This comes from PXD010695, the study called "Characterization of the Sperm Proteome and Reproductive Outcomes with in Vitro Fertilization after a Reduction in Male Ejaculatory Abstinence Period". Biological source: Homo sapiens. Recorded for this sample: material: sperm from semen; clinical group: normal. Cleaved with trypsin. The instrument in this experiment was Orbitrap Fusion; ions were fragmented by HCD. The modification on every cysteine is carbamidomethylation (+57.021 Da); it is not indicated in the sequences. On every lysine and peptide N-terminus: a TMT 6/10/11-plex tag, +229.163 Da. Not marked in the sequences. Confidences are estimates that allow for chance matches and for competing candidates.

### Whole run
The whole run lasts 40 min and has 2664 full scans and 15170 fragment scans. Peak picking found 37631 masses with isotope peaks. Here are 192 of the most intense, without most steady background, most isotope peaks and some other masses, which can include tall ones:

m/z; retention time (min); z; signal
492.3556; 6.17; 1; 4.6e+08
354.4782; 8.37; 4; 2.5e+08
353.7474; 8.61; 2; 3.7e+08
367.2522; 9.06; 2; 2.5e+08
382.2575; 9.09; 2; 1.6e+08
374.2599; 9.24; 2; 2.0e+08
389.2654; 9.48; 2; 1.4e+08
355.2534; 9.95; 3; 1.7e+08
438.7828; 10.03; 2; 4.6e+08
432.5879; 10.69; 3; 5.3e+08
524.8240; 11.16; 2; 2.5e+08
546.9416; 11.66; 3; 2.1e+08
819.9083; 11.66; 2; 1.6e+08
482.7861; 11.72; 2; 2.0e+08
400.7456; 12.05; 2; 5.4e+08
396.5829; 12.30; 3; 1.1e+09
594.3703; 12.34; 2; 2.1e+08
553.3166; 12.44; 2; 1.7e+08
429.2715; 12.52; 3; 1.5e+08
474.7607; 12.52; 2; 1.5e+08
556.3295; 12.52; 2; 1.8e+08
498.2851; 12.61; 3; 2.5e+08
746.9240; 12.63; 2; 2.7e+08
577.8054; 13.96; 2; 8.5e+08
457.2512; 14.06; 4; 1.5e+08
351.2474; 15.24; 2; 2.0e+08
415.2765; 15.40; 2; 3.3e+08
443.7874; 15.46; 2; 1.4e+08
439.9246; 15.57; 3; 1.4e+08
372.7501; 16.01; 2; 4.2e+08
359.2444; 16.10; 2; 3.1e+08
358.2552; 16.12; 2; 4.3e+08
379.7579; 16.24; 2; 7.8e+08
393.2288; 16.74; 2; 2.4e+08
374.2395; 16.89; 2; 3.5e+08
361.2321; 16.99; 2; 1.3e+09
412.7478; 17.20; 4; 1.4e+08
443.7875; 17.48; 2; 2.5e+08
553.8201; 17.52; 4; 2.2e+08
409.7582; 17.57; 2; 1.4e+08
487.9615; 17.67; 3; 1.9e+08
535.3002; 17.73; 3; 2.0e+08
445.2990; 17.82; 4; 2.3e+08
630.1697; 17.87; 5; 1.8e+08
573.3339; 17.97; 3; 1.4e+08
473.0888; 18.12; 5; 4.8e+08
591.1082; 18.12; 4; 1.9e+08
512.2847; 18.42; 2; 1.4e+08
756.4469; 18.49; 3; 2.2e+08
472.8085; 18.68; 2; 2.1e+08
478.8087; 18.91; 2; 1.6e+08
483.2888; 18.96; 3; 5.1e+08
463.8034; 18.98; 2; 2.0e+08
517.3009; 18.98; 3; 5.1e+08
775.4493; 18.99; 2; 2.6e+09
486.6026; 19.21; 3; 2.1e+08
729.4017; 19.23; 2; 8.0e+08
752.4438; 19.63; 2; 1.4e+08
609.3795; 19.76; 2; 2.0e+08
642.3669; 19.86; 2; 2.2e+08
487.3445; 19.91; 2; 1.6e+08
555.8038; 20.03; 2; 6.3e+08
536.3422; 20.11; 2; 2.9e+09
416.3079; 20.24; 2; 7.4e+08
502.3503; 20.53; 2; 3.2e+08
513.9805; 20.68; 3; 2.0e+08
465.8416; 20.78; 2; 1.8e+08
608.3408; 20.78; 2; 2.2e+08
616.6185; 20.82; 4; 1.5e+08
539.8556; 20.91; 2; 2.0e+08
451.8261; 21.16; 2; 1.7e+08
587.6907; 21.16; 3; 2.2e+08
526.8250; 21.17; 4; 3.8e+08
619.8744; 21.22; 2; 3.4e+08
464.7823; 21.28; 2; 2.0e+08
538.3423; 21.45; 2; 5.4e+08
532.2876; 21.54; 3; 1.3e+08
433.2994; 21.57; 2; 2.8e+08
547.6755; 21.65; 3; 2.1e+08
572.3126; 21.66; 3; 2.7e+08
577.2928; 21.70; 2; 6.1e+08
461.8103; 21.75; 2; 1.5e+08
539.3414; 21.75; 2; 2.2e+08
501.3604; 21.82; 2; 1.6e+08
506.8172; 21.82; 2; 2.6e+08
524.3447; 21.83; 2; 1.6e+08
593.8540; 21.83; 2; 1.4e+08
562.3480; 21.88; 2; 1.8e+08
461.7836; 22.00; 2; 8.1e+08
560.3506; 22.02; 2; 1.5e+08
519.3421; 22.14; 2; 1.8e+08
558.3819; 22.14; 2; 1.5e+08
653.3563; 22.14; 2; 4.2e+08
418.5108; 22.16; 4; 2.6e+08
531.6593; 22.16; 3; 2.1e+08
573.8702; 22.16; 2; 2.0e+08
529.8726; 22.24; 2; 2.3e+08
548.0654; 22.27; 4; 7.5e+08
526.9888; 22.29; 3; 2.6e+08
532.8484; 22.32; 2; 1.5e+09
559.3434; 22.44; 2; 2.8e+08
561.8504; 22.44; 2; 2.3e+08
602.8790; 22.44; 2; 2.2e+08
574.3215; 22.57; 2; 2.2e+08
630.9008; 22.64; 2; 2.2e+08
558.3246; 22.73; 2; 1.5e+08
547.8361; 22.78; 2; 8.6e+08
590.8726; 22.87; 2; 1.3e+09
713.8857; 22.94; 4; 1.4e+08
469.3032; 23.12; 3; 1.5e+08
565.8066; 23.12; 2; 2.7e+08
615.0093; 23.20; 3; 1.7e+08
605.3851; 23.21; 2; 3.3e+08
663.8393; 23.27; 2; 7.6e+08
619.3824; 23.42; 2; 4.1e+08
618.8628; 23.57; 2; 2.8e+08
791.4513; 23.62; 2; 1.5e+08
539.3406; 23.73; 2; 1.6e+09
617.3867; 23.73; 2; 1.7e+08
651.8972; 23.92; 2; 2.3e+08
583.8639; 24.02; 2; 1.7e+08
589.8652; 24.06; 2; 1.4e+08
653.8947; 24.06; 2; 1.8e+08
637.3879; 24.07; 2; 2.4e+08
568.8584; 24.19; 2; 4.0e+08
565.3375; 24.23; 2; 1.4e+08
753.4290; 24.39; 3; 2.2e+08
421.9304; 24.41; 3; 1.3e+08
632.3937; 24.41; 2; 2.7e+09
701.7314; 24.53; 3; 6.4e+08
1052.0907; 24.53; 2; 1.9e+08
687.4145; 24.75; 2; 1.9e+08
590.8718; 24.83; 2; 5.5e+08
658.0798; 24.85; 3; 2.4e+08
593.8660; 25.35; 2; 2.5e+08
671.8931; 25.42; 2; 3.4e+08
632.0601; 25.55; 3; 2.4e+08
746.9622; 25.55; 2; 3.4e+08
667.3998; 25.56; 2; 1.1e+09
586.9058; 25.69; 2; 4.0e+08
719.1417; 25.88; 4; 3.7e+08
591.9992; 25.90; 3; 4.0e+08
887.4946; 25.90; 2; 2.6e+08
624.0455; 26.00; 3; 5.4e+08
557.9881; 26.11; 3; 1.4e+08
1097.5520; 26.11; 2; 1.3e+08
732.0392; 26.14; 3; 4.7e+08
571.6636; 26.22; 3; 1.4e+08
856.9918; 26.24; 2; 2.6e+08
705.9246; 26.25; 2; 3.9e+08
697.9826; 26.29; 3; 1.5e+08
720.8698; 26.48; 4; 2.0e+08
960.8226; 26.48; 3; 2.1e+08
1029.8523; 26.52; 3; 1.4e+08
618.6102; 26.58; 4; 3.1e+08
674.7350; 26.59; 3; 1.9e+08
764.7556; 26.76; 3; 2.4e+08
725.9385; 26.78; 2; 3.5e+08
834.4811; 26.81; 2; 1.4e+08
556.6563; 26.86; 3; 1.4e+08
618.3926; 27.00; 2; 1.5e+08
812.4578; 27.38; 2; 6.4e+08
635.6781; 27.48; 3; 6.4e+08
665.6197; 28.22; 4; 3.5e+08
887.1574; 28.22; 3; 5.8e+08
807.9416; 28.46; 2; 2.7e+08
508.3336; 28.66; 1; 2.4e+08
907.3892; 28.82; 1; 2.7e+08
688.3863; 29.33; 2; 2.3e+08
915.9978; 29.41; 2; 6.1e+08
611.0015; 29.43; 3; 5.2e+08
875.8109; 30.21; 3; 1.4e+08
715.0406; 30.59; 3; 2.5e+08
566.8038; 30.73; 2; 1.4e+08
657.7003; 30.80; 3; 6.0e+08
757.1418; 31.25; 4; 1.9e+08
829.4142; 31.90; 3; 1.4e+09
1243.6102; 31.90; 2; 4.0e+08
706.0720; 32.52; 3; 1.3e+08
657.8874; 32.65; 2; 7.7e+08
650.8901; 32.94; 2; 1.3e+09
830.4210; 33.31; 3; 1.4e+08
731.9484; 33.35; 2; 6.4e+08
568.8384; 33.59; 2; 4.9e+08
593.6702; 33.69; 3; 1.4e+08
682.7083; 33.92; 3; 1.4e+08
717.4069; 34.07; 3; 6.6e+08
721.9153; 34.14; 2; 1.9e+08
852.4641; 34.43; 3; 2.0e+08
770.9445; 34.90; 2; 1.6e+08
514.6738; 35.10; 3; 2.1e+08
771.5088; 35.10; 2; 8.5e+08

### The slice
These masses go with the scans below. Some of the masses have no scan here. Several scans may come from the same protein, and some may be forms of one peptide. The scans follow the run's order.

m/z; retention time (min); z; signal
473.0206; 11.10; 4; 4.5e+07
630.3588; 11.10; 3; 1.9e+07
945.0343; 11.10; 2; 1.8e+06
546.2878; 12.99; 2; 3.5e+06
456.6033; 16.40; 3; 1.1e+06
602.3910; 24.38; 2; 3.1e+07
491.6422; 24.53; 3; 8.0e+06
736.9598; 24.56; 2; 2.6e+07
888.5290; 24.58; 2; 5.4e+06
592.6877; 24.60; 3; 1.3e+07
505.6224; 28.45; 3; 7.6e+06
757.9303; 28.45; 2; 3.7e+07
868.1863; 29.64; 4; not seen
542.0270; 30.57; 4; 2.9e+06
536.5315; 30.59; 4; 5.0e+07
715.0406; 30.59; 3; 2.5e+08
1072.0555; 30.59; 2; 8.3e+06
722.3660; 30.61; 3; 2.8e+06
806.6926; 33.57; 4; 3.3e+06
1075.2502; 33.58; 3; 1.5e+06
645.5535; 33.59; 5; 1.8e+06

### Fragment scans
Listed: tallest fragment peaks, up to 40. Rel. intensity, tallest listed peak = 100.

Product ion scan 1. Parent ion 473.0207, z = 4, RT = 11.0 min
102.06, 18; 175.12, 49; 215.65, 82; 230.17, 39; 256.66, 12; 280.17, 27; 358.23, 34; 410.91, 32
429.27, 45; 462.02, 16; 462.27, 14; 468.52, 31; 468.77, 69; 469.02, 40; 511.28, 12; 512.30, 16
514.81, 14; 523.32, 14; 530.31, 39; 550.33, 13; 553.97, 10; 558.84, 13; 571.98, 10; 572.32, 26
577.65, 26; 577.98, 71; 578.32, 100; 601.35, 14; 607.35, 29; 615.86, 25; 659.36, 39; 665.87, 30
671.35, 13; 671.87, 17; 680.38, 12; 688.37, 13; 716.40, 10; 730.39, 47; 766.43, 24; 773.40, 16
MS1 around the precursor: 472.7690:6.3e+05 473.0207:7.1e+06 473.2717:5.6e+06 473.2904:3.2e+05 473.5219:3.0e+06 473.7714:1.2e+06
Hits:
1) QATENAKEEVRR | almost certain, 99%
Source protein: Elongation factor 1-gamma (EEF1G, P26641)
Annotated peaks:
215.65,y3^2+
468.77,precursor-NH3^4+
175.12,y1
730.39,b9^2+
429.27,b2
469.02,precursor-NH3^4+ iso1
659.36,b4
230.17,whole tag
530.31,b3
358.23,b1
410.91,y8^3+
468.52,precursor-H2O^4+
665.87,b8^2+
607.35,y8-NH3^2+
280.17,y4^2+
572.32,b11^3+
615.86,y8^2+
766.43,y11^2+
102.06,imm. E
671.87,y9-NH3^2+
512.30,b3-H2O
773.40,b5
514.81,y6-NH3^2+
523.32,y6^2+
601.35,b7^2+
671.35,y5-NH3
550.33,y7-NH3^2+
688.37,y5
558.84,y7^2+
680.38,y9^2+
511.28,y11^3+

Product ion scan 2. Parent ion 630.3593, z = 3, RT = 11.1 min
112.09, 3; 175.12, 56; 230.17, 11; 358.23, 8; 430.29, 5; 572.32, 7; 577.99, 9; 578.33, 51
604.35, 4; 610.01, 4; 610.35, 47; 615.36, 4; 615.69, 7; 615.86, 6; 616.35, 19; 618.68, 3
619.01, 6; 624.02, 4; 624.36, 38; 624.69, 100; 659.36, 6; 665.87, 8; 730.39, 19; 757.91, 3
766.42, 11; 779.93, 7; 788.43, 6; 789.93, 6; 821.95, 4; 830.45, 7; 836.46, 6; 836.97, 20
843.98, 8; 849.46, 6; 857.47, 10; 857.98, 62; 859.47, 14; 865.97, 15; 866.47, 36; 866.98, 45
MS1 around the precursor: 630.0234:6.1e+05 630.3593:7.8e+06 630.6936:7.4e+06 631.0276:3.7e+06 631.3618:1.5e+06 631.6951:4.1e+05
Same neutral mass as scan 1, at another charge and at about the same time. Shared peaks include that scan's b1, b4, b8^2+, b9^2+, y1, y8^2+ and y11^2+.
Hits:
1) QATENAKEEVRR | almost certain, 99%
Source protein: Elongation factor 1-gamma (EEF1G, P26641)
Annotated peaks:
624.69,precursor-NH3^3+
857.98,b11^2+
175.12,y1
624.36,precursor-H2O^3+
616.35,internal KEE
730.39,b9^2+
230.17,whole tag
766.42,y11^2+
665.87,b8^2+
358.23,b1
779.93,b10^2+
615.86,y8^2+
849.46,b11-NH3^2+
659.36,b4
430.29,y3
112.09,imm. R-NH3
757.91,y11-NH3^2+

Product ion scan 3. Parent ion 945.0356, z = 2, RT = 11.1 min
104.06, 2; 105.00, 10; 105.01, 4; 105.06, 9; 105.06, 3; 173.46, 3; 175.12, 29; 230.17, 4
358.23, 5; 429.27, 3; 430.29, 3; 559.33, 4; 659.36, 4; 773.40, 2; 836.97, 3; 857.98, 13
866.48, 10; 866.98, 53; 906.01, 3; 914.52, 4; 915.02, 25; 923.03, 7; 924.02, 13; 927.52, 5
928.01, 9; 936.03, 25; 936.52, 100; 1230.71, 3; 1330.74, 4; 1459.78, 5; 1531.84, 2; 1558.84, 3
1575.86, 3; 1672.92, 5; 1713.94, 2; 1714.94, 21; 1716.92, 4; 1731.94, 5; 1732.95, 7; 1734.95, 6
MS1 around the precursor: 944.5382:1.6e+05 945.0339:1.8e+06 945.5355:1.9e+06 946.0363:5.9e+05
The same neutral mass as scan 2, in a different charge state and at about the same time. Recurring here: scan 2's b1, b4, b11^2+, y1 and y3.
Hits:
1) QATENAKEEVRR | almost certain, 99%
Source protein: Elongation factor 1-gamma (EEF1G, P26641)
Annotated peaks:
936.52,precursor-NH3^2+
175.12,y1
936.03,precursor-H2O^2+
1714.94,b11
857.98,b11^2+
358.23,b1
1459.78,b9
230.17,whole tag
659.36,b4
559.33,y4
1330.74,b8
430.29,y3
1230.71,y8
1558.84,b10
429.27,b2
773.40,b5
1531.84,y11

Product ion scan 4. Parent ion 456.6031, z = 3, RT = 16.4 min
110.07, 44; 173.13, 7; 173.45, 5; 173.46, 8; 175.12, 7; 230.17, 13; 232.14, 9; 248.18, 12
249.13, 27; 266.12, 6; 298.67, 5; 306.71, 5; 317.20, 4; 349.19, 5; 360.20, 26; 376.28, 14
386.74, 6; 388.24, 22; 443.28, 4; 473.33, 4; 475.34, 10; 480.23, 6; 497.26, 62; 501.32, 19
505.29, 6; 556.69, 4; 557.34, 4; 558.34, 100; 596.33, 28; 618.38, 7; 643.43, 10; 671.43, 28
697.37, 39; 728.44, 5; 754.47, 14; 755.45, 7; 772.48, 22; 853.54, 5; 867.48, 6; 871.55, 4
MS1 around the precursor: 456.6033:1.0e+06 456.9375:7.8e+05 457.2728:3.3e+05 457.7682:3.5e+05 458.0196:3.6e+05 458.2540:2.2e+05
Hits:
1) SALGITVHQGR | almost certain, 99%
Source protein: Kelch-like ECH-associated protein 1 (KEAP1, Q14145)
Annotated peaks:
558.34,b4
497.26,y4
110.07,imm. H
697.37,y6
671.43,b5
596.33,y5
249.13,y4^2+
360.20,y3
388.24,b2
772.48,b6
501.32,b3
754.47,b6-H2O
230.17,whole tag
643.43,a5
232.14,y2
175.12,y1
480.23,y4-NH3
266.12,internal HQ
867.48,y8
853.54,b7-H2O
298.67,y5^2+
349.19,y6^2+
871.55,b7
317.20,b1
473.33,a3

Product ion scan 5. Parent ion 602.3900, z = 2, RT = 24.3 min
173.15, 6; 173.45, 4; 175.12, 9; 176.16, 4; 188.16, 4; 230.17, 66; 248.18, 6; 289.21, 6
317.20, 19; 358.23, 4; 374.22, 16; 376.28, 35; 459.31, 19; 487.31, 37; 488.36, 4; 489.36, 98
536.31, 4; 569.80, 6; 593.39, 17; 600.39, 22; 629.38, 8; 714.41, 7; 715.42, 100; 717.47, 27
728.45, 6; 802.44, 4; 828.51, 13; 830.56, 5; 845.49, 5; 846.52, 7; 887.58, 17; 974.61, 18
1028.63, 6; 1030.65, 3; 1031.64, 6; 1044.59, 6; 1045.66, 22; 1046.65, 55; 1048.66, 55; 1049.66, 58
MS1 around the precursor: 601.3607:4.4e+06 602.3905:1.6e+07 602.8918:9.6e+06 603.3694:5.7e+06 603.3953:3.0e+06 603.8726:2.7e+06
Hits:
1) SGIIDLK | almost certain, 99%
Source protein: Cysteine desulfurase (NFS1, Q9Y697)
Annotated peaks:
715.42,b5
489.36,y2
230.17,whole tag
487.31,b3
376.28,y1
717.47,y4
600.39,b4
459.31,a3
317.20,b1
593.39,precursor-H2O^2+
887.58,y6
374.22,b2
828.51,b6
289.21,a1
830.56,y5

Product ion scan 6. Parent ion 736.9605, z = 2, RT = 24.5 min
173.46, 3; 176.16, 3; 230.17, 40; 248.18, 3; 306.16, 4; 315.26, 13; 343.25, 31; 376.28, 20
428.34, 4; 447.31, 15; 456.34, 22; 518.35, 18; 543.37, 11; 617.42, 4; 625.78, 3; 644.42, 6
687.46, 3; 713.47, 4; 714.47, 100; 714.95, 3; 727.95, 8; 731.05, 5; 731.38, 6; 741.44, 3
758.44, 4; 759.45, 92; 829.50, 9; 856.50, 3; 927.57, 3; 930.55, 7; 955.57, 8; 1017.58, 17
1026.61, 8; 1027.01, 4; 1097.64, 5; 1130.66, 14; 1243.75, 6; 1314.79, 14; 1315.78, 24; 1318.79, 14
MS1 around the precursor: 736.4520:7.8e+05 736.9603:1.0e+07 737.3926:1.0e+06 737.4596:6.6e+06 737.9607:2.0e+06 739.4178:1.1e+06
Hits:
1) LLSTDPVAAK | almost certain, 99%
Source protein: AP-1 complex subunit beta-1 (AP1B1, Q10567)
Annotated peaks:
714.47,y5
759.45,b5
230.17,whole tag
343.25,b1
456.34,b2
376.28,y1
518.35,y3
1017.58,y8
447.31,y2
1130.66,y9
315.26,a1
543.37,b3
829.50,y6
727.95,precursor-H2O^2+
955.57,b7
930.55,y7
644.42,b4
1097.64,b9
428.34,a2
617.42,y4
741.44,b5-H2O
856.50,b6
927.57,a7

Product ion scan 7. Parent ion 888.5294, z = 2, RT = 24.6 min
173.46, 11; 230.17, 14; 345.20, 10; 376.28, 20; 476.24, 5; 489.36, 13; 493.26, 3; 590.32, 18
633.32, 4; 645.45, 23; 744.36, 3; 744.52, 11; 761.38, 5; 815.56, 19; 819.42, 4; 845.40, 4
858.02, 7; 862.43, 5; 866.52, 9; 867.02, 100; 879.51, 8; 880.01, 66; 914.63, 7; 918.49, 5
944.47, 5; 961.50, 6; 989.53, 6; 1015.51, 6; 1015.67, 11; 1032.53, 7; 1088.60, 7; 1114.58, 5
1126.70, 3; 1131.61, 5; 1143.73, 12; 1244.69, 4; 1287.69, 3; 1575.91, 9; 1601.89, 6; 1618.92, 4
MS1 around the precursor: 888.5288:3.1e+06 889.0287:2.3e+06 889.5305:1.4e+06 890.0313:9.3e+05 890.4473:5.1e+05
Hits:
1) DMR(cit)QTVAVGVIK | more likely than not, 75%
2) DMRQ(deam)TVAVGVIK | less likely, 15%
Source protein: Elongation factor 1-alpha 1 (EEF1A1, P68104) (or a close relative)
Annotated peaks under the best match:
880.01,precursor-NH3^2+
645.45,y4
376.28,y1
815.56,y6
230.17,whole tag
489.36,y2
1143.73,y9
744.52,y5
1015.67,y8
345.20,b1
879.51,precursor-H2O^2+
914.63,y7
1032.53,b7
961.50,b6
1015.51,b7-NH3
476.24,b2
944.47,b6-NH3
862.43,b5
1131.61,b8
761.38,b4
1114.58,b8-NH3
633.32,b3
845.40,b5-NH3
1287.69,b10
1126.70,y9-NH3
744.36,b4-NH3

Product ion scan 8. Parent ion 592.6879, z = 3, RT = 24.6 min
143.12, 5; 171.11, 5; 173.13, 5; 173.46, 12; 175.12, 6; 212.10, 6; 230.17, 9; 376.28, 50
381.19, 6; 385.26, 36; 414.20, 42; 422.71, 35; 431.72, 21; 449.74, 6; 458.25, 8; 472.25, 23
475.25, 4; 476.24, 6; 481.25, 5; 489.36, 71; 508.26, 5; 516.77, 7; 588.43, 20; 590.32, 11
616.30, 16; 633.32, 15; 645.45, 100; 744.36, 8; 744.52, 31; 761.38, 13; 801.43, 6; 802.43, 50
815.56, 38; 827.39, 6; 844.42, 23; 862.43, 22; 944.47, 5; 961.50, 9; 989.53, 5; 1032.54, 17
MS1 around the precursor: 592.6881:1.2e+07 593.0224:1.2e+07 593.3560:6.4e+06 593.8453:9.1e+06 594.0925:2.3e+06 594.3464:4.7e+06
Hits:
1) DMR(cit)QTVAVGVIK | highly likely, 85%
Source protein: Elongation factor 1-alpha 1 (EEF1A1, P68104) (or a close relative)
Annotated peaks:
645.45,y4
489.36,y2
376.28,y1
815.56,y6
422.71,b5-H2O^2+
744.52,y5
472.25,b6-H2O^2+
844.42,b5-H2O
862.43,b5
431.72,b5^2+
588.43,y3
1032.54,b7
616.30,b3-NH3
633.32,b3
761.38,b4
961.50,b6
230.17,whole tag
744.36,b4-NH3
516.77,b7^2+
476.24,b2
381.19,b4^2+
481.25,b6^2+
171.11,internal VA
508.26,b7-NH3^2+
143.12,internal VA-CO
944.47,b6-NH3

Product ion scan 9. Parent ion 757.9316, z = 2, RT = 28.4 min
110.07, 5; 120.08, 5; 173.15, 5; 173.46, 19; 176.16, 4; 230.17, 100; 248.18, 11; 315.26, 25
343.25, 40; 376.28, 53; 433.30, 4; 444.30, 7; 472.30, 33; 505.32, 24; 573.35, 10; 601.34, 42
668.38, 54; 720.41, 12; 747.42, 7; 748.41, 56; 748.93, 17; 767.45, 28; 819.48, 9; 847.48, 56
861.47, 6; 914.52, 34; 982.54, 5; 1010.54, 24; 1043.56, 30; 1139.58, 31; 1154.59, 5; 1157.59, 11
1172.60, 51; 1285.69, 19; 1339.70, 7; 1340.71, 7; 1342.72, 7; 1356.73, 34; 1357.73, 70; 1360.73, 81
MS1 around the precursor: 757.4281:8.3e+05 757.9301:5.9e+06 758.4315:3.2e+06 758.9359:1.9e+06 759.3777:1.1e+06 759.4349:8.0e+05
Hits:
1) IEEFVYEK | almost certain, 99%
Source protein: Endophilin-B1 (SH3GLB1, Q9Y371)
Annotated peaks:
230.17,whole tag
847.48,b5
748.41,b4
668.38,y3
376.28,y1
1172.60,y7
601.34,b3
343.25,b1
914.52,y5
472.30,b2
1139.58,b7
1043.56,y6
767.45,y4
315.26,a1
505.32,y2
1010.54,b6
748.93,precursor-H2O^2+
720.41,a4
573.35,a3
819.48,a5
444.30,a2
1154.59,y7-H2O
982.54,a6
120.08,imm. F

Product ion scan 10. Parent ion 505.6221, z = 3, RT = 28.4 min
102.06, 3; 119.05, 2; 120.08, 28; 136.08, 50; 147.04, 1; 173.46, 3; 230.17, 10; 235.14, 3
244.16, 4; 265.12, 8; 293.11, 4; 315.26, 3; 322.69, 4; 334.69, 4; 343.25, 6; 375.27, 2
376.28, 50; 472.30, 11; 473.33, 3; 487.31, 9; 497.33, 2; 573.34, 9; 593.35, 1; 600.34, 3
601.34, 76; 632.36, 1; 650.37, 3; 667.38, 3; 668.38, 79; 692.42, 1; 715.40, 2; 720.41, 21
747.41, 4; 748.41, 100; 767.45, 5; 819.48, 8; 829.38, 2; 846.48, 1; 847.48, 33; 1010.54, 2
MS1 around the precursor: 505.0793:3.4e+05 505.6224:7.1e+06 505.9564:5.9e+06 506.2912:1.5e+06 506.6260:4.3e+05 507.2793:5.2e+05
The same neutral mass as scan 9, at another charge and at about the same time. Shared peaks include that scan's b2, b3, b4, b5, b6, y1, y3 and y4.
Hits:
1) IEEFVYEK | almost certain, 99%
Source protein: Endophilin-B1 (SH3GLB1, Q9Y371)
Annotated peaks:
748.41,b4
668.38,y3
601.34,b3
376.28,y1
136.08,imm. Y
847.48,b5
120.08,imm. F
720.41,a4
472.30,b2
230.17,whole tag
573.34,a3
487.31,y2-H2O
265.12,internal YE-CO
819.48,a5
343.25,b1
767.45,y4
334.69,y3^2+
293.11,internal YE
244.16,y2-H2O^2+
102.06,imm. E
315.26,a1
650.37,y3-H2O
1010.54,b6

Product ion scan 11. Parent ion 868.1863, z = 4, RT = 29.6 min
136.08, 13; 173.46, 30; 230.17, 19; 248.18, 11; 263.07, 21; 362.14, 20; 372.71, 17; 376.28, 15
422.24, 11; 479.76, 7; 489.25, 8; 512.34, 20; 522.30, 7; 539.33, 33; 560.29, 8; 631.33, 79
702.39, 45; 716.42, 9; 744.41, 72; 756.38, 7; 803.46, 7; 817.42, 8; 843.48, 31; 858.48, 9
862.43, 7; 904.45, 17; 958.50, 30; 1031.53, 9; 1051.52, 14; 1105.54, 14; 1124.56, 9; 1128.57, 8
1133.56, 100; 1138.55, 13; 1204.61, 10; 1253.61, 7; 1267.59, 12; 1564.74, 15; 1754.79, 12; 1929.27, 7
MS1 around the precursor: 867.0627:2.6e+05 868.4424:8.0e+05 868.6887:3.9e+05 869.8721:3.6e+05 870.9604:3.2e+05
Hits:
1) SGDAAIVDM(ox)VPGKPMCVESFSDYPPLGR | almost certain, 99%
Source protein: Elongation factor 1-alpha 1 (EEF1A1, P68104) (or a close relative)
Annotated peaks:
1133.56,y18^2+
631.33,b5
744.41,b6
702.39,y6
539.33,y5
843.48,b7
958.50,b8
263.07,internal DM(ox)
512.34,internal PGK
362.14,internal VDM(ox)
230.17,whole tag
904.45,y8
1051.52,y9
1105.54,b9
1138.55,y10
136.08,imm. Y
1267.59,y11
1754.79,y15
1204.61,b10
858.48,b13^2+
1124.56,y18-H2O^2+
716.42,a6
489.25,b3
560.29,b4
817.42,y7
522.30,y5-NH3

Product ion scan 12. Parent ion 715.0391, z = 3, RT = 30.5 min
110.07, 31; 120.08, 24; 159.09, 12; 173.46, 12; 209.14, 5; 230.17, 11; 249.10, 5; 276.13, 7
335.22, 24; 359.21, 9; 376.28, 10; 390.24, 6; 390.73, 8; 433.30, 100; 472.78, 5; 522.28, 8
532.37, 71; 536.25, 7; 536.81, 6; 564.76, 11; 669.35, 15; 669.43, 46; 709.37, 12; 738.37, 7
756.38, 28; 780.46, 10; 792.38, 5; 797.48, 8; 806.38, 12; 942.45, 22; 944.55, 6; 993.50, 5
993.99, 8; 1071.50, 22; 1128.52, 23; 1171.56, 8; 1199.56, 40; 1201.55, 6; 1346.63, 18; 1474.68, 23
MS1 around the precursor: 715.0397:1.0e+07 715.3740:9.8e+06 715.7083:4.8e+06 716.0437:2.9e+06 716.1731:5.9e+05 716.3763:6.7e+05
Hits:
1) EYFSWEGAFQHVGK | almost certain, 99%
Source protein: Elongation factor 1-gamma (EEF1G, P26641)
Annotated peaks:
433.30,y2
532.37,y3
669.43,y4
1199.56,b8
110.07,imm. H
756.38,b4
120.08,imm. F
335.22,y4^2+
1128.52,b7
1474.68,b10
942.45,b5
1071.50,b6
1346.63,b9
669.35,b3
806.38,b11^2+
159.09,imm. W
709.37,precursor-NH3^3+
230.17,whole tag
780.46,y5-NH3
376.28,y1
359.21,b1
797.48,y5
390.73,y5-NH3^2+
522.28,b2
1171.56,a8
276.13,internal FQ
738.37,b4-H2O
536.81,y8^2+
944.55,y6
472.78,y6^2+

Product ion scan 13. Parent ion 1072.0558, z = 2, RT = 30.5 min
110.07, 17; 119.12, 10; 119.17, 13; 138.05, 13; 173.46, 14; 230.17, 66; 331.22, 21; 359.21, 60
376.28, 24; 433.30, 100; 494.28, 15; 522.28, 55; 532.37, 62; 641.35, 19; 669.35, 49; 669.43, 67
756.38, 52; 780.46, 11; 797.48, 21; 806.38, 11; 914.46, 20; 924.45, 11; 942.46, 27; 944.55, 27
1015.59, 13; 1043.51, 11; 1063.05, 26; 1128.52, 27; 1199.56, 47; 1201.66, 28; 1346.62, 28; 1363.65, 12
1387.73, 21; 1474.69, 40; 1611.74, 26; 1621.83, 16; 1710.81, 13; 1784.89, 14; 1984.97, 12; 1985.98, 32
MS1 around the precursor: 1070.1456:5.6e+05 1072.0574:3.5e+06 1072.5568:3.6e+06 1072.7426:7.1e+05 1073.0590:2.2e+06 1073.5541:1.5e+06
Same neutral mass as scan 12, at another charge and at about the same time. Recurring here: that scan's b10, b11^2+, y1, y2, y3, y4, y5 and y6.
Hits:
1) EYFSWEGAFQHVGK | almost certain, 99%
Source protein: Elongation factor 1-gamma (EEF1G, P26641)
Annotated peaks:
433.30,y2
669.43,y4
230.17,whole tag
532.37,y3
359.21,b1
522.28,b2
756.38,b4
669.35,b3
1199.56,b8
1474.69,b10
1201.66,y9
1346.62,b9
944.55,y6
942.46,b5
1128.52,b7
1063.05,precursor-H2O^2+
1611.74,b11
376.28,y1
797.48,y5
331.22,a1
1387.73,y10
914.46,a5
641.35,a3
110.07,imm. H
1621.83,y12
494.28,a2
1784.89,y13
1710.81,b12
1015.59,y7
780.46,y5-NH3
924.45,b5-H2O
806.38,b11^2+

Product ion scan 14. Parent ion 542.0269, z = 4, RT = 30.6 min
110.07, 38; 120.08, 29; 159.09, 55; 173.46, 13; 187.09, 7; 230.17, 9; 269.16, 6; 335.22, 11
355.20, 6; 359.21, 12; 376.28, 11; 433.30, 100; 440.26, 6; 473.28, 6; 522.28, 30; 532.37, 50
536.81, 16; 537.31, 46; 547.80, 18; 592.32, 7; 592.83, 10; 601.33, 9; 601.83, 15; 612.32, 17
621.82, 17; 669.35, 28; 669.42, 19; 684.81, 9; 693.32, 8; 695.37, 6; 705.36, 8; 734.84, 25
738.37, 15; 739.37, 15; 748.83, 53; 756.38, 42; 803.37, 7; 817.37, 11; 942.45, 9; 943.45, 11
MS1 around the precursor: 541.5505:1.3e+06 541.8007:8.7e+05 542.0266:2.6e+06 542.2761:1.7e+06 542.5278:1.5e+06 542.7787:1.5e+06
Compared with scan 13, the neutral mass is about 21.98 Da heavier. Recurring here: that scan's b2, b3, b4, b5, y1, y2, y3 and y4. Moved by the same mass, divided by the ion's charge: that scan's b11^2+ to 817.37.
Hits:
1) EYFSWEGAFQHVGK with a sodium ion in place of a proton (+21.982 Da) (unlocalised) | highly likely, 90%
Source protein: Elongation factor 1-gamma (EEF1G, P26641)
Annotated peaks:
433.30,y2
159.09,imm. W
532.37,y3
756.38,b4
110.07,imm. H
522.28,b2
120.08,imm. F
669.35,b3
669.42,y4
612.32,y9^2+
536.81,y8^2+
738.37,b4-H2O
359.21,b1
335.22,y4^2+
943.45,b5 iso1
376.28,y1
817.37,b11^2+
942.45,b5
230.17,whole tag
705.36,y10^2+

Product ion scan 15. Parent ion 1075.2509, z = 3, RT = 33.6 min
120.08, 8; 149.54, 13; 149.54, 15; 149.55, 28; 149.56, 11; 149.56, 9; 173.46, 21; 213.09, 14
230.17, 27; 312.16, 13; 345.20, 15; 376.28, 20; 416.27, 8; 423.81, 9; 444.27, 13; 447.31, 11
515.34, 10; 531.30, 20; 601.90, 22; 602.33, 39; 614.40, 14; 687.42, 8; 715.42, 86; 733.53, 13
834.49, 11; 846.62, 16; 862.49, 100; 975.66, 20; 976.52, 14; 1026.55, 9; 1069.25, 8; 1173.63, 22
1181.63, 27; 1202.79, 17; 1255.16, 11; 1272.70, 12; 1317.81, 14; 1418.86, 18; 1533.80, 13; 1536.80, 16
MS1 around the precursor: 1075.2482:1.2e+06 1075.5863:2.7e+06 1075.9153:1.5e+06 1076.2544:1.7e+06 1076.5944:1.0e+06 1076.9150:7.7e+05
Hits:
1) DVSALFPDVVNCMQTDNLELKK | almost certain, 99%
Source protein: AP-1 complex subunit beta-1 (AP1B1, Q10567)
Annotated peaks:
862.49,b6
715.42,b5
602.33,b4
1181.63,y16^2+
230.17,whole tag
601.90,y6^2+
1173.63,b9
531.30,b3
975.66,y4
376.28,y1
1418.86,y8
1202.79,y6
846.62,y3
345.20,b1
976.52,y12^2+
213.09,internal PD
1317.81,y7
733.53,y2
312.16,internal PDV
444.27,b2
1272.70,b10
834.49,a6
1255.16,y17^2+
423.81,y3^2+
1069.25,precursor-H2O^3+
120.08,imm. F
416.27,a2
687.42,a5

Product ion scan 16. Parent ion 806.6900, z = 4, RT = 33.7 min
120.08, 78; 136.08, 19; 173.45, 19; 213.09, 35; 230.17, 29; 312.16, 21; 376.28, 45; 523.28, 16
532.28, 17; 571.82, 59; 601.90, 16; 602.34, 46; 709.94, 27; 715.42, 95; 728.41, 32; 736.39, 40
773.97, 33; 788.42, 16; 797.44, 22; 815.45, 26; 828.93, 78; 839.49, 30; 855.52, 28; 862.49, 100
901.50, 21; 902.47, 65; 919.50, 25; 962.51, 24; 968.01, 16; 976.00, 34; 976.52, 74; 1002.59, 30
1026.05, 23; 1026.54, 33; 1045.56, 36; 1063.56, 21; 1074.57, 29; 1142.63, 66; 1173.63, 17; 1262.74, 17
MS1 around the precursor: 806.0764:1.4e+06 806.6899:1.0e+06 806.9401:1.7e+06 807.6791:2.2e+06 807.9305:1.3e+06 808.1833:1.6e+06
The same neutral mass as scan 15, in a different charge state and at about the same time. The peaks in common include scan 15's b4, b5, b6, b9, y1, y6^2+ and y12^2+.
Hits:
1) DVSALFPDVVNCMQTDNLELKK | almost certain, 99%
Source protein: AP-1 complex subunit beta-1 (AP1B1, Q10567)
Annotated peaks:
862.49,b6
715.42,b5
120.08,imm. F
976.52,y12^2+
602.34,b4
376.28,y1
213.09,internal PD
773.97,y9^2+
839.49,y10^2+
230.17,whole tag
1074.57,b8
709.94,y8^2+
919.50,y11^2+
1026.05,y13^2+
312.16,internal PDV
1173.63,b9
968.01,y12-NH3^2+
601.90,y6^2+

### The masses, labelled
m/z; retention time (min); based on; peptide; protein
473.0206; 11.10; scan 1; QATENAKEEVRR; EEF1G
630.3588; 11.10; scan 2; QATENAKEEVRR; EEF1G
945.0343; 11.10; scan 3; QATENAKEEVRR; EEF1G
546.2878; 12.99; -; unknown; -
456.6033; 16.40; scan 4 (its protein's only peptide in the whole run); SALGITVHQGR; KEAP1 (rests on one peptide)
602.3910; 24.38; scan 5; SGIIDLK; NFS1
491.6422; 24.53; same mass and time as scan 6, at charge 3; LLSTDPVAAK; AP1B1
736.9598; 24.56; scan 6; LLSTDPVAAK; AP1B1
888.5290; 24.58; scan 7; DMR(cit)QTVAVGVIK (site uncertain); EEF1A1 (or a close relative)
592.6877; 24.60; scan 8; DMR(cit)QTVAVGVIK; EEF1A1 (or a close relative)
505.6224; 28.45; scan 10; IEEFVYEK; SH3GLB1
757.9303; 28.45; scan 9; IEEFVYEK; SH3GLB1
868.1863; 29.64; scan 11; SGDAAIVDM(ox)VPGKPMCVESFSDYPPLGR; EEF1A1 (or a close relative)
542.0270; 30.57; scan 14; EYFSWEGAFQHVGK with a sodium ion in place of a proton (+21.982 Da) (unlocalised); EEF1G
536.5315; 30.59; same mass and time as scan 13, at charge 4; EYFSWEGAFQHVGK; EEF1G
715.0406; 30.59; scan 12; EYFSWEGAFQHVGK; EEF1G
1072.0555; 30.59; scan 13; EYFSWEGAFQHVGK; EEF1G
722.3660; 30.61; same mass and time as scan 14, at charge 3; EYFSWEGAFQHVGK and a sodium ion in place of a proton (+21.982 Da), position not fixed by the fragments; EEF1G
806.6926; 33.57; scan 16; DVSALFPDVVNCMQTDNLELKK; AP1B1
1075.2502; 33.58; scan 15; DVSALFPDVVNCMQTDNLELKK; AP1B1
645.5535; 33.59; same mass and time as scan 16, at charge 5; DVSALFPDVVNCMQTDNLELKK; AP1B1

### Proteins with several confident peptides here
- Scans 1, 2, 3, 12, 13 and 14: 2 peptides of Elongation factor 1-gamma (EEF1G, P26641). These scans cover residues 126-137 and 415-428 of its 437 residues.
- Scans 6, 15 and 16: 2 peptides of AP-1 complex subunit beta-1 (AP1B1, Q10567). These scans cover residues 46-67 and 529-538 of its 949 residues.
- Scans 7, 8 and 11: 2 peptides of Elongation factor 1-alpha 1 (EEF1A1, P68104). These scans cover residues 396-423 and 428-439 of its 462 residues. Each could also come from a close relative.